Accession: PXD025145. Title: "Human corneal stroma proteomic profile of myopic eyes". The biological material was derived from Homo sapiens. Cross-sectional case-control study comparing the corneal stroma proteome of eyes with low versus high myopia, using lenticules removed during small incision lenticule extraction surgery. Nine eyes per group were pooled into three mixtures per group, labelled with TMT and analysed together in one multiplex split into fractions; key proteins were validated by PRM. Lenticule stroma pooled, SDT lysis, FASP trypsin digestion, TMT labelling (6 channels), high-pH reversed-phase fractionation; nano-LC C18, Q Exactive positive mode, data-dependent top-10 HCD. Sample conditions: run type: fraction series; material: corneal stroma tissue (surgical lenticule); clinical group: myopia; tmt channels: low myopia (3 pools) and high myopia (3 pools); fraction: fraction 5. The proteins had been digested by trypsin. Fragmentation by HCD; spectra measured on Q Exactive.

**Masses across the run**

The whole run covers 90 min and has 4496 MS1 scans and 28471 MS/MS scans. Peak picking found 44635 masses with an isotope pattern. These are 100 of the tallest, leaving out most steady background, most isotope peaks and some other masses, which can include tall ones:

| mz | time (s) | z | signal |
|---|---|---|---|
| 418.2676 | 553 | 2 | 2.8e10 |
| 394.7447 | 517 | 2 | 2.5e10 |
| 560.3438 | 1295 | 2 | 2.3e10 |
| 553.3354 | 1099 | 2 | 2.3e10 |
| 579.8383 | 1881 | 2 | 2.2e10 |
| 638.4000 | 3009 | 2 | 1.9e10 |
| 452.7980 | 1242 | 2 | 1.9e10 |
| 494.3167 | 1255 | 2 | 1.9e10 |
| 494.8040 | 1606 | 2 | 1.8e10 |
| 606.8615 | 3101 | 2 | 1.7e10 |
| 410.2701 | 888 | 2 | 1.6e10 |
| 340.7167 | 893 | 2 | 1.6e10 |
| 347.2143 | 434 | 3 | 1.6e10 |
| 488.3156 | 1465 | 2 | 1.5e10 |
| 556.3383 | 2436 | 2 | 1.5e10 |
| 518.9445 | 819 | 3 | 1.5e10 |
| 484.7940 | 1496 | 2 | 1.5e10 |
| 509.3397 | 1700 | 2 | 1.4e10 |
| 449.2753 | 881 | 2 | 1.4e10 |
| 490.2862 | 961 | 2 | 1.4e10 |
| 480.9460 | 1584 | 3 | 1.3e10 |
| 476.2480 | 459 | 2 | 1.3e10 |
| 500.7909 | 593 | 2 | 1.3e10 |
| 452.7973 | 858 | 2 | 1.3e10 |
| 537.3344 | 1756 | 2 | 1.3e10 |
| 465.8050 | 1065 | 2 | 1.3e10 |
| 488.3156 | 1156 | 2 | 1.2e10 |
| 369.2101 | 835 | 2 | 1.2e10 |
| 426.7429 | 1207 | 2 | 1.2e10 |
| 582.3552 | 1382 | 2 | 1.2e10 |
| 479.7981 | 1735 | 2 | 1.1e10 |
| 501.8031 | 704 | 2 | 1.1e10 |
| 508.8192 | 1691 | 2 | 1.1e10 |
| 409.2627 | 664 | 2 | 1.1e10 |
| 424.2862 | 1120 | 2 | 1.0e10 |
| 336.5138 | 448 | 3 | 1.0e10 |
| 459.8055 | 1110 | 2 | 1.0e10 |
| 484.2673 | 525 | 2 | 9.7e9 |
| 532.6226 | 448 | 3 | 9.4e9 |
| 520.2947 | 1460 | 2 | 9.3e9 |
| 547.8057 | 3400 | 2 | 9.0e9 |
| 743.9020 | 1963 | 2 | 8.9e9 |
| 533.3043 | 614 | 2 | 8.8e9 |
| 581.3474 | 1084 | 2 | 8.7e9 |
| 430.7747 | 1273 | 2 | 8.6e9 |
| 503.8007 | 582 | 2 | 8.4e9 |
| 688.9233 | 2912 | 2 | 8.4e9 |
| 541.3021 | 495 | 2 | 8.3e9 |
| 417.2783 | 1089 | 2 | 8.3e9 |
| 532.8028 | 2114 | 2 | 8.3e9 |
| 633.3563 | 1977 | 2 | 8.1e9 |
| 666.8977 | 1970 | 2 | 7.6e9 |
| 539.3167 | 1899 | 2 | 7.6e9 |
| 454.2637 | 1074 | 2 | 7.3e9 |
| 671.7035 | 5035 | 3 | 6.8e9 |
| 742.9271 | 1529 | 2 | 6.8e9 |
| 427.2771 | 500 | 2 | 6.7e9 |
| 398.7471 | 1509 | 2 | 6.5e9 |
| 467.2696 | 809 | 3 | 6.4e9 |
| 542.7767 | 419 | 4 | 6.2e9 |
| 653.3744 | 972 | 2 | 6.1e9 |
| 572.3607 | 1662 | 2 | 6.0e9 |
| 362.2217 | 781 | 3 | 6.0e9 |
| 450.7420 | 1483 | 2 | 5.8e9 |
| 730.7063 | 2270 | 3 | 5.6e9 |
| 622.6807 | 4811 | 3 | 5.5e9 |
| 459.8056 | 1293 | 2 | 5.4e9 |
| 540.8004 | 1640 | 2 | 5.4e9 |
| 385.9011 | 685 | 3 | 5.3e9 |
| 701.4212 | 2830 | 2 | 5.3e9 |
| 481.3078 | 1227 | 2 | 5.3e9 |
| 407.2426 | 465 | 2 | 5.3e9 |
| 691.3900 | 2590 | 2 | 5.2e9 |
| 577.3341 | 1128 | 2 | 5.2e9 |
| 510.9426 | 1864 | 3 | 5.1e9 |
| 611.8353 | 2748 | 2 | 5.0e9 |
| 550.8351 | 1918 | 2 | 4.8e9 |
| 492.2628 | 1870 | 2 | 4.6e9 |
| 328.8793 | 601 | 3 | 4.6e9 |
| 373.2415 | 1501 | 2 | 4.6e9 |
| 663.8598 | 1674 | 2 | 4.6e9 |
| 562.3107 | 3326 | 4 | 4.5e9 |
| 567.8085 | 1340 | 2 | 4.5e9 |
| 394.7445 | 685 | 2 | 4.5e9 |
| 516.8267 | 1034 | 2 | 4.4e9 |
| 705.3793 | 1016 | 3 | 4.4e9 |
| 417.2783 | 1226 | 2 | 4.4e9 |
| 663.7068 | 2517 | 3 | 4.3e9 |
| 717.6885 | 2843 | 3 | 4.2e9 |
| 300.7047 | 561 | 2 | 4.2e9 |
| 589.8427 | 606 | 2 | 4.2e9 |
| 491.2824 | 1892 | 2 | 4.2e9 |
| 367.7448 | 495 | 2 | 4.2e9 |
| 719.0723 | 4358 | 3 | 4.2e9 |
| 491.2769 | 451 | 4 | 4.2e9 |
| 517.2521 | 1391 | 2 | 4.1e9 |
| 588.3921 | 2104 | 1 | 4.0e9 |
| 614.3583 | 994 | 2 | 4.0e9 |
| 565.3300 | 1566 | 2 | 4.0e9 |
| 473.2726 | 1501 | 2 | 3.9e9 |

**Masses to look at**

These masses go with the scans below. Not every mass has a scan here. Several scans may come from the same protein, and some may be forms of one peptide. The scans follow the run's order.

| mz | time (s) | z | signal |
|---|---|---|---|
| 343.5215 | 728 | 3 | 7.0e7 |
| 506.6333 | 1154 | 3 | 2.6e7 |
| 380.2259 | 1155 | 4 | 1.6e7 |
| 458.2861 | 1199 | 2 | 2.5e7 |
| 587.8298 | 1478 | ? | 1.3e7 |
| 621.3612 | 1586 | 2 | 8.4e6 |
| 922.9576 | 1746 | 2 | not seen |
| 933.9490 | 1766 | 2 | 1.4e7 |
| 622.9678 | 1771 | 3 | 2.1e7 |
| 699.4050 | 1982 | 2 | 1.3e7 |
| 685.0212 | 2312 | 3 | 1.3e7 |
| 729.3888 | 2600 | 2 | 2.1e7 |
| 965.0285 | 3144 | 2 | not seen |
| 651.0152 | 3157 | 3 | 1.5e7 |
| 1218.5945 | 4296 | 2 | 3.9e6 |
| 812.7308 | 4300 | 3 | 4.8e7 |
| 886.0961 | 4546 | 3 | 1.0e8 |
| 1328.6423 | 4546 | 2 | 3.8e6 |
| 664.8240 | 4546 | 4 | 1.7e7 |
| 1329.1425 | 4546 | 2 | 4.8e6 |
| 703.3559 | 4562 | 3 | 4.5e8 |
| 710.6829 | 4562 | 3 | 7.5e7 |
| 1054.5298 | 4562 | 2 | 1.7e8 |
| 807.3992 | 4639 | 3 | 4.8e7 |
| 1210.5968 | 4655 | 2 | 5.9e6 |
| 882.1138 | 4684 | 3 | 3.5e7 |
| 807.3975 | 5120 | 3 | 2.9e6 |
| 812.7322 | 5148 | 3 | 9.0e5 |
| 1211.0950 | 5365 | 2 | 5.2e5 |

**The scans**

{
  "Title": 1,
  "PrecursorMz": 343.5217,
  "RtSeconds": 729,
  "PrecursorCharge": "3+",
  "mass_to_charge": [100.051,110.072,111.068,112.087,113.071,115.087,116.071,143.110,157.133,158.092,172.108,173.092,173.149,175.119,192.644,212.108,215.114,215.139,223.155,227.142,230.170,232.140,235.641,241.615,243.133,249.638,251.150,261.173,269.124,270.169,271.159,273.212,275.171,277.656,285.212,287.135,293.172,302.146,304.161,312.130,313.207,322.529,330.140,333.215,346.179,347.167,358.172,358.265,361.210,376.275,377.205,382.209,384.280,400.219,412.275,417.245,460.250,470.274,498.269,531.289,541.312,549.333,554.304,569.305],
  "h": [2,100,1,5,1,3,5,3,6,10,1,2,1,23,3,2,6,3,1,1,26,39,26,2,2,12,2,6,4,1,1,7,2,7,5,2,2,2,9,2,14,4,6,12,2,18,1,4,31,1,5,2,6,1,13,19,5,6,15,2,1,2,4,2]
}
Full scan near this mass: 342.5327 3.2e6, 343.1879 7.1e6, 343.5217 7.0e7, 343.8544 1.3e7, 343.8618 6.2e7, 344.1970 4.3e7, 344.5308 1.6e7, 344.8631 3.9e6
Best match: (tmt)-MHAIN(deam)GR
Probability correct: 99%
From: Ceruloplasmin (CP, P00450)
Matched peaks:
110.072  H immonium
232.140  y2
361.210  b1
230.170  cleaved tag
175.119  y1
347.167  y3
498.269  b2
249.638  b2(2+)
333.215  a1
158.092  y1-NH3
330.140  y3-NH3
470.274  a2
215.114  y2-NH3
112.087  R-NH3 immonium
460.250  y4
569.305  b3
531.289  y5
541.312  a3

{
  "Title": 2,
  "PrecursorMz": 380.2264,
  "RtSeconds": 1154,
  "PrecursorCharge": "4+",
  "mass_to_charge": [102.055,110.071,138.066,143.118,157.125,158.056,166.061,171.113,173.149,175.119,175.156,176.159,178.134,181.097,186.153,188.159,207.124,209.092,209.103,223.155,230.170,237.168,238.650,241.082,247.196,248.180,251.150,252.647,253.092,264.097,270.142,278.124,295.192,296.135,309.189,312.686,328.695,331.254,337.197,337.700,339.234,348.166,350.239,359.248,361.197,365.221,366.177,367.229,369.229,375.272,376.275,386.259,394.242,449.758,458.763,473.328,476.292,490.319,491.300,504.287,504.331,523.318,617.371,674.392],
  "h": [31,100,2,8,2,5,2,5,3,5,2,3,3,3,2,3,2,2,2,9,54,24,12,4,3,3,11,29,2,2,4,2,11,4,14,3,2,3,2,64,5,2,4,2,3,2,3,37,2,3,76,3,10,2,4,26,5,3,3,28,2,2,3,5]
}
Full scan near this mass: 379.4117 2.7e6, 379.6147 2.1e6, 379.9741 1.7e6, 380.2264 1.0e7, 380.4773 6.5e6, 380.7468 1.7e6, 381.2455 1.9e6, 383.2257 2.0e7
Best match: (tmt)-HHLGLEEPK(tmt)
Probability correct: 99%
From: Insulin-like growth factor-binding protein 2 (IGFBP2, P18065)
Matched peaks:
110.071  H immonium
376.275  y1
337.700  b4(2+)
230.170  cleaved tag
367.229  b1
102.055  E immonium
252.647  b2(2+)
504.287  b2
473.328  y2
237.168  y2(2+)
309.189  b3(2+)
251.150  internal HL
394.242  b5(2+)
223.155  internal HL-CO
143.118  internal LG-CO
339.234  a1
476.292  a2
171.113  internal LG
674.392  b4
458.763  b6(2+)
617.371  b3
359.248  y1-NH3
328.695  b4-H2O(2+)
449.758  b6-H2O(2+)

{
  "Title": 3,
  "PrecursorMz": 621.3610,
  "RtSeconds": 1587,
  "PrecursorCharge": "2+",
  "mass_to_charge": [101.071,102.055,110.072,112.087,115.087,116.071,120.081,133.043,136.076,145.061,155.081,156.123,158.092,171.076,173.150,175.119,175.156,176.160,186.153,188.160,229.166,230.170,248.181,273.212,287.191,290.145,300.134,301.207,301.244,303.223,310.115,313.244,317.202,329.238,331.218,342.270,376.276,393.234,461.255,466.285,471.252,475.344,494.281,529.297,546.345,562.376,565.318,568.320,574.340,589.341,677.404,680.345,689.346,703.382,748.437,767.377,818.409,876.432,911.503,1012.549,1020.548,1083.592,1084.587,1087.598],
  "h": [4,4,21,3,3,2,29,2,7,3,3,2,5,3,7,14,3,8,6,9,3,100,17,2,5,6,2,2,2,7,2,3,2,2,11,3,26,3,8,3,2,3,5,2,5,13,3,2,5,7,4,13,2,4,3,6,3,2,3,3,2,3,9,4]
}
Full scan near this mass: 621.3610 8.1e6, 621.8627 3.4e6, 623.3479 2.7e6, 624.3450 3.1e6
Best match: (tmt)-AEIDSVK(tmt), carrying a sodium ion in place of a proton (+21.982 Da) at an undetermined site
Probability correct: 90%
From: Keratin, type II cytoskeletal 75 (KRT75, O95678) (or a close relative), a common contaminant
Matched peaks:
230.170  cleaved tag
376.276  y1
680.345  b4
562.376  y3
767.377  b5
677.404  y4
565.318  b3
475.344  y2
301.207  b1
273.212  a1

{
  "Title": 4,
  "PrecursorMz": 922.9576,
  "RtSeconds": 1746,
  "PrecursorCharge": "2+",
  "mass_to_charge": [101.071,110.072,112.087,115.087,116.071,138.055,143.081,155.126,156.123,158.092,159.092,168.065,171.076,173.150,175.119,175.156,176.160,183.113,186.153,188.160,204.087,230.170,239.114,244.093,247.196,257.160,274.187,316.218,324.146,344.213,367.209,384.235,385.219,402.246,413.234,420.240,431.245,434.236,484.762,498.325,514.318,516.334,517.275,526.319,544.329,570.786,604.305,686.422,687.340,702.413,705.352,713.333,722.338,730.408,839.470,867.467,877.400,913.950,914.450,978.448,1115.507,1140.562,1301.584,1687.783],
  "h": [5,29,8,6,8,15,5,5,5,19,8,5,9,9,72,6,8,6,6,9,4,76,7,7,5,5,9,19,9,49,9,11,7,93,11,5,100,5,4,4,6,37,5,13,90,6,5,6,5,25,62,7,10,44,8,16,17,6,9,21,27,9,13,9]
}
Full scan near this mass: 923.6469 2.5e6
Best match: (tmt)-NSLWHTGDTSDQVR
Probability correct: 99%
From: Thrombospondin-4 (THBS4, P35443)
Matched peaks:
431.245  b2
402.246  y3
544.329  b3
230.170  cleaved tag
175.119  y1
705.352  y6
344.213  b1
730.408  b4
516.334  a3
110.072  H immonium
1115.507  y10
702.413  a4
978.448  y9
158.092  y1-NH3
316.218  a1
877.400  y8
867.467  b5
526.319  b3-H2O
1301.584  y11
413.234  b2-H2O
384.235  y3-H2O
722.338  b11(2+)
1140.562  b8
274.187  y2
324.146  internal WH
914.450  p-NH3(2+)
159.092  W immonium
839.470  a5
112.087  R-NH3 immonium
244.093  internal DQ
713.333  b11-H2O(2+)
385.219  y3-NH3
239.114  internal HT
913.950  p-H2O(2+)
570.786  b8(2+)
604.305  y5
101.071  Q immonium
257.160  y2-NH3
517.275  y4
687.340  y6-H2O

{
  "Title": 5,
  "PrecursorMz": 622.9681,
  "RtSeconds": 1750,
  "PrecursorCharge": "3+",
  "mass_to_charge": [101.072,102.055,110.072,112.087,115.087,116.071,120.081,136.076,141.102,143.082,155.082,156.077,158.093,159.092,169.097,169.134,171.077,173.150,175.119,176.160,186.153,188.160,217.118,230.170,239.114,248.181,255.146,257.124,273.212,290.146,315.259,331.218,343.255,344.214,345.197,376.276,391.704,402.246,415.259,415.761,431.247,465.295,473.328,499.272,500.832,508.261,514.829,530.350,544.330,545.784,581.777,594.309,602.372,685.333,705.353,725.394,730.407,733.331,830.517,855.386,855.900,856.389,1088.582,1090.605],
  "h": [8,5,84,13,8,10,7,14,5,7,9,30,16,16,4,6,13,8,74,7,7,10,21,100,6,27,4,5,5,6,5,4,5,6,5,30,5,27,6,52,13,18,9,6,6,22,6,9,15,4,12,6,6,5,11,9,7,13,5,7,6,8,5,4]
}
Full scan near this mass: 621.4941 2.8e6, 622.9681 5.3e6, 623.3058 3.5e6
Compared with scan 4, the neutral mass is about 21.98 Da heavier. Shared peaks include that scan's b1, b2, b3, b4, y1, y3 and y6. Moved by the same mass, divided by the ion's charge: scan 4's b8(2+) to 581.777, b11(2+) to 733.331.
Best match: (tmt)-NSLWHTGDTSDQVR with a sodium ion in place of a proton (+21.982 Da) (unlocalised)
Probability correct: 90%
From: Thrombospondin-4 (THBS4, P35443)
Matched peaks:
230.170  cleaved tag
110.072  H immonium
175.119  y1
402.246  y3
158.093  y1-NH3
159.092  W immonium
544.330  b3
112.087  R-NH3 immonium
431.247  b2
733.331  b11(2+)
581.777  b8(2+)
705.353  y6
101.072  Q immonium
730.407  b4
344.214  b1

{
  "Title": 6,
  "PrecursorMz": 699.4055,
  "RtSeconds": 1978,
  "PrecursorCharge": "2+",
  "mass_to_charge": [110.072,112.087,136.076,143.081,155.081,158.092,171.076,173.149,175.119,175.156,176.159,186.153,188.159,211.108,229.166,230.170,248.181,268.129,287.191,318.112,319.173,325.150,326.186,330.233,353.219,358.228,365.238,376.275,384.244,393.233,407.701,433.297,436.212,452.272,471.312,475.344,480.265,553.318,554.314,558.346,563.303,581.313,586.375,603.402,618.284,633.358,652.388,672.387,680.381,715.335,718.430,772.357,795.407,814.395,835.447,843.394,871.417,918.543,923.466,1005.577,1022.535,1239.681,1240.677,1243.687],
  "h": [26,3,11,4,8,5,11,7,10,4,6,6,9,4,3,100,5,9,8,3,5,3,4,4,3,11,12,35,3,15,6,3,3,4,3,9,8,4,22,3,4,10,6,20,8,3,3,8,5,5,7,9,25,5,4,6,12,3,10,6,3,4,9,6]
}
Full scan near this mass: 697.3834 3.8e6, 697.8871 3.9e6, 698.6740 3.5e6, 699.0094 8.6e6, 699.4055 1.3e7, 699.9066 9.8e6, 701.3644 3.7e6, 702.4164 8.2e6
Best match: (tmt)-YSTVDQVK(tmt)
Probability correct: 99%
From: Ceruloplasmin (CP, P00450)
Matched peaks:
230.170  cleaved tag
376.275  y1
795.407  b5
603.402  y3
393.233  b1
365.238  a1
136.076  Y immonium
581.313  b3
923.466  b6
475.344  y2
480.265  b2
718.430  y4
1005.577  y7
586.375  y3-NH3
680.381  b4
563.303  b3-H2O
553.318  a3
452.272  a2
1022.535  b7
918.543  y6
652.388  a4

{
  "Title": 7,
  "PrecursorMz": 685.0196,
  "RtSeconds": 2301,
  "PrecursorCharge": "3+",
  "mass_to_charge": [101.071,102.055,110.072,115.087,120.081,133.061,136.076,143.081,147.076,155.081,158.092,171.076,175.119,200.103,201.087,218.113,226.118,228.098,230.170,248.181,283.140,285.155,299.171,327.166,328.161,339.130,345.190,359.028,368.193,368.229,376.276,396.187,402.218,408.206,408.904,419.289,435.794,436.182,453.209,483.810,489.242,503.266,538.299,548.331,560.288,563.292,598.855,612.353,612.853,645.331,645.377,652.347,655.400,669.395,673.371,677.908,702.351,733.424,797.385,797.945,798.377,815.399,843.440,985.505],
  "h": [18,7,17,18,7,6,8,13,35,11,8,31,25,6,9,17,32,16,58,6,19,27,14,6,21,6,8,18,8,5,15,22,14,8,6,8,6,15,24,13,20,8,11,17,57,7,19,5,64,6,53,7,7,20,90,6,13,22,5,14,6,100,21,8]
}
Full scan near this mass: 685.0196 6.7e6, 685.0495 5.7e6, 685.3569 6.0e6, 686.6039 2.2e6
Best match: (tmt)-GDTGLP(ox)GPQGIP(ox)GGVGSP(ox)GR
Probability correct: 75%
From: Collagen alpha-1(XIV) chain (COL14A1, Q05707), if the peptide is right
Matched peaks:
815.399  y9
673.371  b5
230.170  cleaved tag
560.288  b4
645.377  a5
175.119  y1
453.209  internal P(ox)GPQG
396.187  internal P(ox)GPQ
328.161  y3-NH3
843.440  b7
489.242  y5
283.140  internal GPQ
101.071  Q immonium
228.098  internal P(ox)GG
402.218  b2
299.171  internal QGI
702.351  y8
408.206  y9(2+)
985.505  y11
345.190  y3
503.266  b3
158.092  y1-NH3
645.331  y7
327.166  internal P(ox)GGV
798.377  y9-NH3
797.385  y9-H2O

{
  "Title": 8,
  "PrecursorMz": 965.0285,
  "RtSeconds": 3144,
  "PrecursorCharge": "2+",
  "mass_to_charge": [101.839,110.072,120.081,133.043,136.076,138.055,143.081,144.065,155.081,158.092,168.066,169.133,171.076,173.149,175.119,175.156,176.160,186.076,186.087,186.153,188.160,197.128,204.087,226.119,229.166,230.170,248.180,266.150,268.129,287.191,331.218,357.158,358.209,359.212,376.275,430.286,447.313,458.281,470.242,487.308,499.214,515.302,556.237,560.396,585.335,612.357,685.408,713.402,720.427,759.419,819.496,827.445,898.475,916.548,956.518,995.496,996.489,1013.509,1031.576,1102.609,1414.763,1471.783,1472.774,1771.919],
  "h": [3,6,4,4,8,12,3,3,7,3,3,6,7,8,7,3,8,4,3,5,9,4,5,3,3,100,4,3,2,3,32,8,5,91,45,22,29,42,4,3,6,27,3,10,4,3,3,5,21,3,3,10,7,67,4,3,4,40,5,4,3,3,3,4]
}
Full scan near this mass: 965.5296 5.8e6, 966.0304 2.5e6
Best match: (tmt)-EVGPTNADPVC(cam)LAK(tmt)
Probability correct: 99%
From: Ceruloplasmin (CP, P00450)
Matched peaks:
230.170  cleaved tag
359.212  b1
916.548  y6
376.275  y1
458.281  b2
1013.509  b8
331.218  a1
447.313  y2
515.302  b3
430.286  a2
720.427  y4
560.396  y3
827.445  b6
357.158  internal PVC(cam)
898.475  b7
155.081  internal GP
169.133  internal PV-CO
499.214  internal PTNAD
1031.576  y7
713.402  b5
197.128  internal PV
956.518  p-NH3(2+)
1102.609  y8
996.489  b8-NH3
133.043  C(cam) immonium
470.242  internal PVC(cam)L
995.496  b8-H2O
685.408  a5
1472.774  y12 iso1
1471.783  y12
1414.763  y11
819.496  y5
186.087  internal NA
487.308  a3
158.092  internal NA-CO
612.357  b4

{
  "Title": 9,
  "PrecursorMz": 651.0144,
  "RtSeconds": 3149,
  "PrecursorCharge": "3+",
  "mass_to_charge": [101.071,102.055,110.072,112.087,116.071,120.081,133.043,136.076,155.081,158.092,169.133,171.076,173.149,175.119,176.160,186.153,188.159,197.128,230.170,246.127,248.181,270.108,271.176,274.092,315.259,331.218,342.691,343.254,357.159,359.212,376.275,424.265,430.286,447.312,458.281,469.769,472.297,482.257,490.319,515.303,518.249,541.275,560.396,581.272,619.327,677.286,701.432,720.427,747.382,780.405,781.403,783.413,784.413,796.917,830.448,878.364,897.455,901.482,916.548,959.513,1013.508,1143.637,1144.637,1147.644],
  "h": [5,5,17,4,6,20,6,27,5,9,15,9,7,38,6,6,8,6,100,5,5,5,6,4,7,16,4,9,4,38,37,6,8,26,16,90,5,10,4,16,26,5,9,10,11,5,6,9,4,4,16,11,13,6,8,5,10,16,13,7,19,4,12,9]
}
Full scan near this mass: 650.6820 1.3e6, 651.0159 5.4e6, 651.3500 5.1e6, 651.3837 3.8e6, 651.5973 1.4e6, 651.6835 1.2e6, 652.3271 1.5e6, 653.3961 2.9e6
Relative to scan 8, this peptide measures about 21.98 Da heavier. Shared peaks include scan 8's b1, b2, b3, y1, y2, y3, y4 and y6.
Best match: (tmt)-EVGPTNADPVC(cam)LAK(tmt), carrying a sodium ion in place of a proton (+21.982 Da) at an undetermined site
Probability correct: 90%
From: Ceruloplasmin (CP, P00450)
Matched peaks:
230.170  cleaved tag
359.212  b1
376.275  y1
447.312  y2
331.218  a1
458.281  b2
515.303  b3
916.548  y6
720.427  y4
560.396  y3
430.286  a2
133.043  C(cam) immonium
796.917  y13(2+)
102.055  E immonium
747.382  y12(2+)
357.159  internal PVC(cam)

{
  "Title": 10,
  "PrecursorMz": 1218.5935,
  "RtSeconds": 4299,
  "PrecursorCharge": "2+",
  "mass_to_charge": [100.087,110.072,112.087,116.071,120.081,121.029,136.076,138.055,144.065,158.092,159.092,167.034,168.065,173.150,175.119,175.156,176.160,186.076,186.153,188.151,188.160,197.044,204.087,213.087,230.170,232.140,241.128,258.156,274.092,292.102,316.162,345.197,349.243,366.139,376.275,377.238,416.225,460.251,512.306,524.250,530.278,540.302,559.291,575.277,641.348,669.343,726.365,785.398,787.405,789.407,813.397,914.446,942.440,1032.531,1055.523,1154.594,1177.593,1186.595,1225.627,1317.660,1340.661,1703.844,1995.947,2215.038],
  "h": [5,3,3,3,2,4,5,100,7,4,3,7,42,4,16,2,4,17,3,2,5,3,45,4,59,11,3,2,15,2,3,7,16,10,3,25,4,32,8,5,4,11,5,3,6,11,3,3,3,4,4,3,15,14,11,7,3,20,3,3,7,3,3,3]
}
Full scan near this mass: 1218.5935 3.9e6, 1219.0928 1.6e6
Best match: (tmt)-FYEGSELVADSGVTIDTTM(ox)R
Probability correct: 99%
From: Thrombospondin-4 (THBS4, P35443)
Matched peaks:
230.170  cleaved tag
460.251  y4-CH4SO
377.238  b1
1186.595  p-CH4SO(2+)
349.243  a1
175.119  y1
942.440  b6
1032.531  y10-CH4SO
1055.523  b7
669.343  b3
540.302  b2
512.306  a2
1340.661  b10
1154.594  b8
641.348  a3
136.076  Y immonium
524.250  y4
813.397  b5
789.407  y7-CH4SO
158.092  y1-NH3
1225.627  b9
726.365  b4
112.087  R-NH3 immonium
785.398  a5
575.277  y5-CH4SO
1317.660  y13-CH4SO
914.446  a6
1703.844  y17-CH4SO
1995.947  y19-CH4SO
120.081  F immonium
258.156  y2-CH4SO

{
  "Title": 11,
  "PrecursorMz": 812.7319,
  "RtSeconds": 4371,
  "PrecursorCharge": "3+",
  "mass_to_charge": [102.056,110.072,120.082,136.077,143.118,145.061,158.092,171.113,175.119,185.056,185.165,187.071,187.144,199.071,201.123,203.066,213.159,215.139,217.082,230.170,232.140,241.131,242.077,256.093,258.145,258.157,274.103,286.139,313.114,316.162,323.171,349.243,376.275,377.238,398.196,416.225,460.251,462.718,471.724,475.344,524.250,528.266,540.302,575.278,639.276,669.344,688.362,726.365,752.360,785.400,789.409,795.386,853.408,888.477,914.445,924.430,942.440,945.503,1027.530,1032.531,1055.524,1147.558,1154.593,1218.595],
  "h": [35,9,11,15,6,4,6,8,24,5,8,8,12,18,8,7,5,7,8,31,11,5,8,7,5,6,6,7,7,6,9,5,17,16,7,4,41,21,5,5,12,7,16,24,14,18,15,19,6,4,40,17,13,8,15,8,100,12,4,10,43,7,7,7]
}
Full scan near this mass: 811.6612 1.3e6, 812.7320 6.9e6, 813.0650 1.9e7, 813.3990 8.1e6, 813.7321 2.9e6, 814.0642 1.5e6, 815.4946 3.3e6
Same neutral mass as scan 10, at another charge. The peaks in common include that scan's b2, b3, b4, b6, b7, b8, y1 and y4.
Best match: (tmt)-FYEGSELVADSGVTIDTTM(ox)R
Probability correct: 99%
From: Thrombospondin-4 (THBS4, P35443)
Matched peaks:
942.440  b6
1055.524  b7
460.251  y4-CH4SO
789.409  y7-CH4SO
102.056  E immonium
230.170  cleaved tag
175.119  y1
575.278  y5-CH4SO
726.365  b4
669.344  b3
199.071  internal SE-H2O
795.386  b5-H2O
377.238  b1
540.302  b2
914.445  a6
688.362  y6-CH4SO
136.077  Y immonium
639.276  y5
853.408  y7
945.503  y9-CH4SO
524.250  y4
187.144  internal TI-CO
120.082  F immonium
1032.531  y10-CH4SO
888.477  y8-CH4SO
924.430  b6-H2O
201.123  internal VT
187.071  internal EG
171.113  internal VA
217.082  internal SE
185.165  internal LV-CO
286.139  internal VAD
1147.558  y11-CH4SO
1218.595  p(2+)
256.093  internal EGS-H2O
215.139  internal TI
1154.593  b8
203.066  internal DS
143.118  internal VA-CO
752.360  y6
274.103  internal EGS
158.092  y1-NH3
258.157  y2-CH4SO
349.243  a1
258.145  internal GVT
213.159  internal LV
185.056  internal DS-H2O
145.061  internal GS
1027.530  a7

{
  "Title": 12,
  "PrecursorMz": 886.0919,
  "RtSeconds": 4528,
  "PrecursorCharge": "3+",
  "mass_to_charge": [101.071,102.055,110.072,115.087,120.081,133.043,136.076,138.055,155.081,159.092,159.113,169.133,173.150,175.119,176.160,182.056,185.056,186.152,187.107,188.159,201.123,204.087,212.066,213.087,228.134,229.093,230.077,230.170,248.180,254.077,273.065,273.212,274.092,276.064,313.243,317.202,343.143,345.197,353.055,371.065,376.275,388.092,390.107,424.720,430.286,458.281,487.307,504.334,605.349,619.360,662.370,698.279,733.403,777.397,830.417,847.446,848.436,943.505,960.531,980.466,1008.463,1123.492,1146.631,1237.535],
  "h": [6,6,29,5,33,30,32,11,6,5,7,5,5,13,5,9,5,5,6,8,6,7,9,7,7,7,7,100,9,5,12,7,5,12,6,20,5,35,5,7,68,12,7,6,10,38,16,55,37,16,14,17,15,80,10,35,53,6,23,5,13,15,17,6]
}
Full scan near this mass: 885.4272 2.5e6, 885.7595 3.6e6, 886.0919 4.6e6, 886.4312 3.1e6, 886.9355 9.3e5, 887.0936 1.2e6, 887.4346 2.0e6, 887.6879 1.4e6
Best match: (tmt)-DIFGDAC(cam)DNC(cam)LSVLNNDQK(tmt)
Probability correct: 90%
From: Thrombospondin-4 (THBS4, P35443)
Matched peaks:
230.170  cleaved tag
777.397  b5
376.275  y1
504.334  y2
848.436  b6
458.281  b2
605.349  b3
345.197  b1
847.446  y5
120.081  F immonium
133.043  C(cam) immonium
960.531  y6
317.202  a1
1146.631  y8
619.360  y3
487.307  y2-NH3
733.403  y4
1123.492  b8
662.370  b4
1008.463  b7
276.064  internal C(cam)D
430.286  a2
830.417  b6-H2O
230.077  internal DN
159.113  internal SV-CO
390.107  internal C(cam)DN
229.093  internal NN
228.134  internal LN
101.071  Q immonium
201.123  internal LS
1237.535  b9
943.505  y6-NH3
187.107  internal SV
980.466  a7

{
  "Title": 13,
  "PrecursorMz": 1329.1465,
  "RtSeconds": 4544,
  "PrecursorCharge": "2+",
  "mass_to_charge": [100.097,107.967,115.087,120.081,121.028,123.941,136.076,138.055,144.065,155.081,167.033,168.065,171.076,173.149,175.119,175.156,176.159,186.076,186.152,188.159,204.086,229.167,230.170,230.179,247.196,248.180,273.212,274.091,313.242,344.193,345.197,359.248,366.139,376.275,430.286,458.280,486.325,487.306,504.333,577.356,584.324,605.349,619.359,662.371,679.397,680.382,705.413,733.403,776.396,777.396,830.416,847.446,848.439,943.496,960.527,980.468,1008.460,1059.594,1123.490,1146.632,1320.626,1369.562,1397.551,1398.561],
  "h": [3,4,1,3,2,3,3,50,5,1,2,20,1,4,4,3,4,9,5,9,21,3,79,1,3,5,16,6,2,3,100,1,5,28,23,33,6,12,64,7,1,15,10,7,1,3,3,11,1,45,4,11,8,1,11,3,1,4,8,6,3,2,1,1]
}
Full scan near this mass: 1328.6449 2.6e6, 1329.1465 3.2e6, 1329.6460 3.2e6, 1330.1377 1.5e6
Best match: (tmt)-DIFGDAC(cam)DNC(cam)LSVLNNDQK(tmt) isolated at M+1
Probability correct: 99%
From: Thrombospondin-4 (THBS4, P35443)
Matched peaks:
345.197  b1
230.170  cleaved tag
504.333  y2
777.396  b5
458.280  b2
376.275  y1
430.286  a2
605.349  b3
487.306  y2-NH3
960.527  y6
847.446  y5
733.403  y4
619.359  y3
848.439  b6
1123.490  b8
577.356  a3
662.371  b4
1146.632  y8
486.325  y2-H2O
830.416  b6-H2O
1059.594  y7
980.468  a7
120.081  F immonium
1369.562  a10
1008.460  b7
943.496  y6-NH3
1398.561  b10 iso1
359.248  y1-NH3
1397.551  b10

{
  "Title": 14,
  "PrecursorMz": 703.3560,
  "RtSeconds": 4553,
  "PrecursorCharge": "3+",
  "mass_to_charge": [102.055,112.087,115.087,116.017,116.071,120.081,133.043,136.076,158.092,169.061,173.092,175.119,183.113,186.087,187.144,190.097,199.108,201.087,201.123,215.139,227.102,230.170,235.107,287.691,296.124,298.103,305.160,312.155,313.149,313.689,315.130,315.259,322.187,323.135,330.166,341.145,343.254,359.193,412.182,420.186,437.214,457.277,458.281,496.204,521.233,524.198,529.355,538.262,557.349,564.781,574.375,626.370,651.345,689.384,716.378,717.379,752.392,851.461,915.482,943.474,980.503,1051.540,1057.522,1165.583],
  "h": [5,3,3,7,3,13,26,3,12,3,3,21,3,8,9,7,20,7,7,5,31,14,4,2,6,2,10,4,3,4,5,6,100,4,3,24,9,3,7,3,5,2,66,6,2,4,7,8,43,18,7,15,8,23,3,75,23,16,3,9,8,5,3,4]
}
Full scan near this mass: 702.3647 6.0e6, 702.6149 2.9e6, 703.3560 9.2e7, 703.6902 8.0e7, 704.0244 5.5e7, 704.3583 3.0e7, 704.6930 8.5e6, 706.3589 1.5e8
Best match: (tmt)-IDVC(cam)PENAEVTLTDFR
Probability correct: 99%
From: Thrombospondin-4 (THBS4, P35443) (or a close relative)
Matched peaks:
322.187  y2
717.379  b4
458.281  b2
557.349  b3
227.102  internal PE
133.043  C(cam) immonium
341.145  internal PEN
689.384  a4
752.392  y6
175.119  y1
199.108  internal PE-CO
851.461  y7
230.170  cleaved tag
120.081  F immonium
158.092  y1-NH3
305.160  y2-NH3
343.254  b1
187.144  internal TL-CO
943.474  b6
980.503  y8
651.345  y5
186.087  internal NA
538.262  y4
529.355  a3
201.087  internal AE
412.182  internal PENA
201.123  internal VT
315.259  a1
102.055  E immonium
215.139  internal TL
1051.540  y9
315.130  internal ENA
437.214  y3
312.155  internal EVT-H2O
1165.583  y10
323.135  internal PEN-H2O
183.113  internal VT-H2O
1057.522  b7
915.482  a6
330.166  internal EVT
173.092  internal AE-CO
112.087  R-NH3 immonium
420.186  y3-NH3
521.233  y4-NH3

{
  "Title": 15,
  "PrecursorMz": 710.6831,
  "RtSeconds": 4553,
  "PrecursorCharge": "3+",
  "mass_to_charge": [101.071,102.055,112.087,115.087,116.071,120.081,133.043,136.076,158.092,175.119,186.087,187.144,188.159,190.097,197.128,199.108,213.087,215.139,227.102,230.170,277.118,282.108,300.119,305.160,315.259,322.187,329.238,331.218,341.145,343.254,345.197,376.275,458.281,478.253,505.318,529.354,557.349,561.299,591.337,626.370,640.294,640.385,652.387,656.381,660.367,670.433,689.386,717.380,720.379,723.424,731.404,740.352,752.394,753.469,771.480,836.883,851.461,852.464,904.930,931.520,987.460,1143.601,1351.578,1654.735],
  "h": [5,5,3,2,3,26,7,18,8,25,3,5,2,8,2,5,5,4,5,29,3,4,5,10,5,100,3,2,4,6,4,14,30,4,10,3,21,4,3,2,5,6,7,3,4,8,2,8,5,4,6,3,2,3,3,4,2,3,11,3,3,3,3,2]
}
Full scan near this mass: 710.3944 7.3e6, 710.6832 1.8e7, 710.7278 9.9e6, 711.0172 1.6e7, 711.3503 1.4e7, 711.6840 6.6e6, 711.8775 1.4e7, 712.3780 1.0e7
Compared with scan 14, this peptide measures about 21.98 Da heavier. Recurring here: scan 14's b1, b2, b3, b4, y1, y2, y6 and y7.
Best match: (tmt)-IDVC(cam)PENAEVTLTDFR + a sodium ion in place of a proton (+21.982 Da) (site open)
Probability correct: 90%
From: Thrombospondin-4 (THBS4, P35443) (or a close relative)
Matched peaks:
322.187  y2
458.281  b2
230.170  cleaved tag
120.081  F immonium
175.119  y1
557.349  b3
305.160  y2-NH3
158.092  y1-NH3
717.380  b4
133.043  C(cam) immonium
343.254  b1
315.259  a1
102.055  E immonium
227.102  internal PE
199.108  internal PE-CO
187.144  internal TL-CO
836.883  y14(2+)
215.139  internal TL
341.145  internal PEN
186.087  internal NA
112.087  R-NH3 immonium
529.354  a3
851.461  y7
689.386  a4
752.394  y6
197.128  internal TL-H2O
1654.735  y14-H2O

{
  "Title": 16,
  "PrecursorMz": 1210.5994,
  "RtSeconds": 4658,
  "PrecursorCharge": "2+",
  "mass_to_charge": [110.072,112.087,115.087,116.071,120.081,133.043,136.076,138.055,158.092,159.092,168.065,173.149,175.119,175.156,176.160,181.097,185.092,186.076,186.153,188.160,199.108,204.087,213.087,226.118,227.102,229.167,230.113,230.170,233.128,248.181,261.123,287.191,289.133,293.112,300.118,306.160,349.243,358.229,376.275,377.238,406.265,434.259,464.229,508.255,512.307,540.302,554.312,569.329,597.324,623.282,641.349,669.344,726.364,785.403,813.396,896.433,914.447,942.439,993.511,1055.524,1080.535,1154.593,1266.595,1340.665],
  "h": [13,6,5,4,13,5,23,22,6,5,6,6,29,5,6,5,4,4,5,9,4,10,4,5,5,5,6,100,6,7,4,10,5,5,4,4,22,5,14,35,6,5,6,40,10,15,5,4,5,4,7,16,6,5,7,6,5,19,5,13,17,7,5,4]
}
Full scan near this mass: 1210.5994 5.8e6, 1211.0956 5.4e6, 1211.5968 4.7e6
Compared with scan 10, the neutral mass is about 15.99 Da lighter. Recurring here: scan 10's b3, b4, b5, b6, b7, b8, b10 and y1. Shifted by that mass: scan 10's y4 to 508.255.
Best match: (tmt)-FYEGSELVADSGVTIDTTMR
Probability correct: 99%
From: Thrombospondin-4 (THBS4, P35443)
Matched peaks:
230.170  cleaved tag
508.255  y4
377.238  b1
175.119  y1
136.076  Y immonium
349.243  a1
942.439  b6
1080.535  y10
669.344  b3
540.302  b2
1055.524  b7
120.081  F immonium
512.307  a2
1154.593  b8
813.396  b5
641.349  a3
726.364  b4
112.087  R-NH3 immonium
158.092  y1-NH3
993.511  y9
785.403  a5
914.447  a6
293.112  internal YE
1266.595  y12
289.133  y2-NH3
306.160  y2
1340.665  b10
623.282  y5

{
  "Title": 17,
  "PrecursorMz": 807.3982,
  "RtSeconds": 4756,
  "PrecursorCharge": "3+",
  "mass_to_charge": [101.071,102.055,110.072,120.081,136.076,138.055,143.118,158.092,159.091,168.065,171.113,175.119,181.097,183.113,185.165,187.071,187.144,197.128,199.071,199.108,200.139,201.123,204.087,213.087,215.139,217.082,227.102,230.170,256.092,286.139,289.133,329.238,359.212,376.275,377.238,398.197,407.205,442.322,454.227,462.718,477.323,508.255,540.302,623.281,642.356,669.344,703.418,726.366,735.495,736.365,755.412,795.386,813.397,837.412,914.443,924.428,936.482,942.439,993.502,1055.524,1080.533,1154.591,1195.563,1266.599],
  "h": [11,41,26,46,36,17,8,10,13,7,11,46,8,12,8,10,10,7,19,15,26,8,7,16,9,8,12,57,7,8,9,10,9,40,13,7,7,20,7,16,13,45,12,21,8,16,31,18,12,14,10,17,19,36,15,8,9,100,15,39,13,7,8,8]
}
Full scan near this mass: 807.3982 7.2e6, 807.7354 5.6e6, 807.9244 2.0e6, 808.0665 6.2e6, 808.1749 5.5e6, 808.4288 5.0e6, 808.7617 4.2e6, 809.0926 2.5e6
Same neutral mass as scan 16, at another charge, but 2 min later. Shared peaks include scan 16's b7, b8, y1, y4, y5, y9, y10 and y12.
Best match: (tmt)-FYEGSELVADSGVTIDTTMR
Probability correct: 99%
From: Thrombospondin-4 (THBS4, P35443)
Matched peaks:
942.439  b6
230.170  cleaved tag
175.119  y1
120.081  F immonium
508.255  y4
102.055  E immonium
1055.524  b7
136.076  Y immonium
837.412  y7
623.281  y5
199.071  internal SE-H2O
813.397  b5
726.366  b4
795.386  b5-H2O
669.344  b3
993.502  y9
914.443  a6
736.365  y6
377.238  b1
1080.533  y10
540.302  b2
183.113  internal VT-H2O
171.113  internal VA
187.144  internal TI-CO
158.092  y1-NH3
187.071  internal EG
215.139  internal TI
289.133  y2-NH3
936.482  y8
924.428  b6-H2O
201.123  internal VT
1195.563  y11
217.082  internal SE
286.139  internal VAD
1266.599  y12
143.118  internal VA-CO
1154.591  b8
407.205  y3
197.128  internal TI-H2O

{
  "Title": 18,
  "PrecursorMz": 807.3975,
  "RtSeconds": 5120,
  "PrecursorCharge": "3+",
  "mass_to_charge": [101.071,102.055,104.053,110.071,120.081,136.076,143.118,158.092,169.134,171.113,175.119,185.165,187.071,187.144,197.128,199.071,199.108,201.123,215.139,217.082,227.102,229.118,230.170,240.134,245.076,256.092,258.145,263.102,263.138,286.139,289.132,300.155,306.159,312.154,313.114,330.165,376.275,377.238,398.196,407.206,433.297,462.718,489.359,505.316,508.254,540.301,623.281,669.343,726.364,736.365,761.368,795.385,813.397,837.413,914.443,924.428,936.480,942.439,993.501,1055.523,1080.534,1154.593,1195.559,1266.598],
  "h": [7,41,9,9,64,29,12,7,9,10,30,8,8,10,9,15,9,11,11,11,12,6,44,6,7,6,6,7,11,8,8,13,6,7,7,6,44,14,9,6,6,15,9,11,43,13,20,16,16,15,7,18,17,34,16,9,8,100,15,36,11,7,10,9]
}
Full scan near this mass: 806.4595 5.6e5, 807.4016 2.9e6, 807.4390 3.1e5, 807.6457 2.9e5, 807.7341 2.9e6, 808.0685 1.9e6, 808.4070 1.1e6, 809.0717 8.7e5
The same precursor as scan 17, but 6 min later. Shared peaks include scan 17's y5, y6, y7, y8, y9, y10, y11 and y12.
Best match: (tmt)-FYEGSELVADSGVTIDTTMR
Probability correct: 99%
From: Thrombospondin-4 (THBS4, P35443)
Matched peaks:
942.439  b6
120.081  F immonium
230.170  cleaved tag
508.254  y4
102.055  E immonium
1055.523  b7
837.413  y7
175.119  y1
136.076  Y immonium
623.281  y5
795.385  b5-H2O
813.397  b5
726.364  b4
669.343  b3
914.443  a6
199.071  internal SE-H2O
993.501  y9
736.365  y6
377.238  b1
540.301  b2
143.118  internal VA-CO
1080.534  y10
201.123  internal VT
215.139  internal TI
217.082  internal SE
171.113  internal VA
187.144  internal TI-CO
1195.559  y11
197.128  internal TI-H2O
924.428  b6-H2O
104.053  M immonium
1266.598  y12
289.132  y2-NH3
936.480  y8
187.071  internal EG
286.139  internal VAD
158.092  y1-NH3
1154.593  b8
312.154  internal SEL-H2O
229.118  internal ID
407.206  y3
306.159  y2
258.145  internal GVT
330.165  internal SEL
240.134  internal GVT-H2O

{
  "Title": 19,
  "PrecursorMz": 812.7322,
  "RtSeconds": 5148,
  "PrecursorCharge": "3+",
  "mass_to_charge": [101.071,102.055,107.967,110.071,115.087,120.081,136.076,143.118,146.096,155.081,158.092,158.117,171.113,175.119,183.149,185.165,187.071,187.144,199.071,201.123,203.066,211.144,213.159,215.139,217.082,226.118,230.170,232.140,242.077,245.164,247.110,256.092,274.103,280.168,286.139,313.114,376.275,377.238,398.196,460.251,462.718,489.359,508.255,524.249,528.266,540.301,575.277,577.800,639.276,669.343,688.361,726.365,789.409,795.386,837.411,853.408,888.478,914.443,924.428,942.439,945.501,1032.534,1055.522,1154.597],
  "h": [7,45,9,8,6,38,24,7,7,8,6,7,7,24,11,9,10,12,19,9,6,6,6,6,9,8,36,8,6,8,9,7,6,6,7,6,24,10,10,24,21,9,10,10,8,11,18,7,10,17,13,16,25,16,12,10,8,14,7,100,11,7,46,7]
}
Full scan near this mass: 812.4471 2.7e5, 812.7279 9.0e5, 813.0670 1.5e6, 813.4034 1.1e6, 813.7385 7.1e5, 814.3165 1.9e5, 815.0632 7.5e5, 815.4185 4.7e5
The same precursor as scan 11, but 13 min later. Shared peaks include scan 11's b4, b6, b7, b8, y1, y4, y5 and y7.
Best match: (tmt)-FYEGSELVADSGVTIDTTM(ox)R
Probability correct: 99%
From: Thrombospondin-4 (THBS4, P35443)
Matched peaks:
942.439  b6
1055.522  b7
102.055  E immonium
120.081  F immonium
230.170  cleaved tag
789.409  y7-CH4SO
460.251  y4-CH4SO
175.119  y1
136.076  Y immonium
575.277  y5-CH4SO
669.343  b3
795.386  b5-H2O
726.365  b4
914.443  a6
688.361  y6-CH4SO
540.301  b2
945.501  y9-CH4SO
524.249  y4
377.238  b1
639.276  y5
853.408  y7
888.478  y8-CH4SO
1154.597  b8
286.139  internal VAD
924.428  b6-H2O
256.092  internal EGS-H2O
1032.534  y10-CH4SO
158.092  y1-NH3
274.103  internal EGS

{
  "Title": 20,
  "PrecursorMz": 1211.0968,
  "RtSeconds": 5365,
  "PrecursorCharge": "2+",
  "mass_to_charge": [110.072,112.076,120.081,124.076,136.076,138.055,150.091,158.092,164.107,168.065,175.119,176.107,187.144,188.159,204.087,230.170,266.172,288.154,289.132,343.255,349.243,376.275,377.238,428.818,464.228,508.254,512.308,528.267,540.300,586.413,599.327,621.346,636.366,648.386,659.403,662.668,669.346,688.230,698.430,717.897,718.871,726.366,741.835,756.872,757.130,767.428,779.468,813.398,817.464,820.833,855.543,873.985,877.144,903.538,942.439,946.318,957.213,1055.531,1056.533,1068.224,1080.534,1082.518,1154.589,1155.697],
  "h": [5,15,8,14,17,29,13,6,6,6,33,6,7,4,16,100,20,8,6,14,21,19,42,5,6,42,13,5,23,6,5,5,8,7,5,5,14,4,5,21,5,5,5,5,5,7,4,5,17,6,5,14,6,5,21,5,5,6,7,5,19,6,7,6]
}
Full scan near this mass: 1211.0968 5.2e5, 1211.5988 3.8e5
Best match: (tmt)-FYEGSELVADSGVTIDTTMR isolated at M+1
Probability correct: 99%
From: Thrombospondin-4 (THBS4, P35443)
Matched peaks:
230.170  cleaved tag
377.238  b1
508.254  y4
175.119  y1
540.300  b2
349.243  a1
942.439  b6
1080.534  y10
136.076  Y immonium
669.346  b3
512.308  a2
120.081  F immonium
1154.589  b8
1056.533  b7 iso1
289.132  y2-NH3
158.092  y1-NH3
1055.531  b7
813.398  b5
726.366  b4

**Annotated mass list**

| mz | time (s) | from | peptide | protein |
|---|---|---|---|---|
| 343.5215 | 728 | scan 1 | (tmt)-MHAIN(deam)GR | CP |
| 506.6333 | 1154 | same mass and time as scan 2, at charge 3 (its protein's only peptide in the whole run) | (tmt)-HHLGLEEPK(tmt) | IGFBP2 (rests on one peptide) |
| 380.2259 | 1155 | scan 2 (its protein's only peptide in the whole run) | (tmt)-HHLGLEEPK(tmt) | IGFBP2 (rests on one peptide) |
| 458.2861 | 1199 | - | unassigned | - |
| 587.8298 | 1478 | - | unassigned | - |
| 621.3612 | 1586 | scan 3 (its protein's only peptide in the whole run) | (tmt)-AEIDSVK(tmt) and a sodium ion in place of a proton (+21.982 Da), position not fixed by the fragments | KRT75 (or a close relative), a contaminant (rests on one peptide) |
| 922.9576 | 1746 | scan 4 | (tmt)-NSLWHTGDTSDQVR | THBS4 |
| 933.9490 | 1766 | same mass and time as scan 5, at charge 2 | (tmt)-NSLWHTGDTSDQVR and a sodium ion in place of a proton (+21.982 Da), position not fixed by the fragments | THBS4 |
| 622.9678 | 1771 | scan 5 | (tmt)-NSLWHTGDTSDQVR with a sodium ion in place of a proton (+21.982 Da); the site is not settled | THBS4 |
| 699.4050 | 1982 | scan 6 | (tmt)-YSTVDQVK(tmt) | CP |
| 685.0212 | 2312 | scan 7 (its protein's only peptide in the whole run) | (tmt)-GDTGLP(ox)GPQGIP(ox)GGVGSP(ox)GR (uncertain) | COL14A1, if the peptide is right (rests on one peptide) |
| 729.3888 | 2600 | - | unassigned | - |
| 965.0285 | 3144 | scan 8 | (tmt)-EVGPTNADPVC(cam)LAK(tmt) | CP |
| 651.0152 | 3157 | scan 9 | (tmt)-EVGPTNADPVC(cam)LAK(tmt) with a sodium ion in place of a proton (+21.982 Da) (unlocalised) | CP |
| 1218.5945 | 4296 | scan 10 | (tmt)-FYEGSELVADSGVTIDTTM(ox)R | THBS4 |
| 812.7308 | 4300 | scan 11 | (tmt)-FYEGSELVADSGVTIDTTM(ox)R | THBS4 |
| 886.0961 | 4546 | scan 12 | (tmt)-DIFGDAC(cam)DNC(cam)LSVLNNDQK(tmt) | THBS4 |
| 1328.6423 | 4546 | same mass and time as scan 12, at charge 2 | (tmt)-DIFGDAC(cam)DNC(cam)LSVLNNDQK(tmt) | THBS4 |
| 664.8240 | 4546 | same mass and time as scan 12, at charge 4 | (tmt)-DIFGDAC(cam)DNC(cam)LSVLNNDQK(tmt) | THBS4 |
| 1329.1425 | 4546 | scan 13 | (tmt)-DIFGDAC(cam)DNC(cam)LSVLNNDQK(tmt) isolated at M+1 | THBS4 |
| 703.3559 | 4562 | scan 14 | (tmt)-IDVC(cam)PENAEVTLTDFR | THBS4 (or a close relative) |
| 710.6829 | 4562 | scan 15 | (tmt)-IDVC(cam)PENAEVTLTDFR and a sodium ion in place of a proton (+21.982 Da), position not fixed by the fragments | THBS4 (or a close relative) |
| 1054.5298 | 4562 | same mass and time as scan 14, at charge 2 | (tmt)-IDVC(cam)PENAEVTLTDFR | THBS4 (or a close relative) |
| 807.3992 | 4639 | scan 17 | (tmt)-FYEGSELVADSGVTIDTTMR | THBS4 |
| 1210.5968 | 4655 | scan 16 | (tmt)-FYEGSELVADSGVTIDTTMR | THBS4 |
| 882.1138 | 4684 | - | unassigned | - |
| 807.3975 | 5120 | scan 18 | (tmt)-FYEGSELVADSGVTIDTTMR | THBS4 |
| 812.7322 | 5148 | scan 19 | (tmt)-FYEGSELVADSGVTIDTTM(ox)R | THBS4 |
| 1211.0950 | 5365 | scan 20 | (tmt)-FYEGSELVADSGVTIDTTMR isolated at M+1 | THBS4 |

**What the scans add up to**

- Scans 1, 6, 8 and 9: 3 peptides of Ceruloplasmin (CP, P00450). These scans cover residues 524-537, 880-887 and 958-964 of its 1065 residues.
- Scans 4, 5, 10, 11, 12, 13, 14, 15, 16, 17, 18, 19 and 20: 4 peptides of Thrombospondin-4 (THBS4, P35443). These scans cover residues 537-555, 716-731, 851-864 and 898-917 of its 961 residues. 1 of the peptides could also come from a close relative.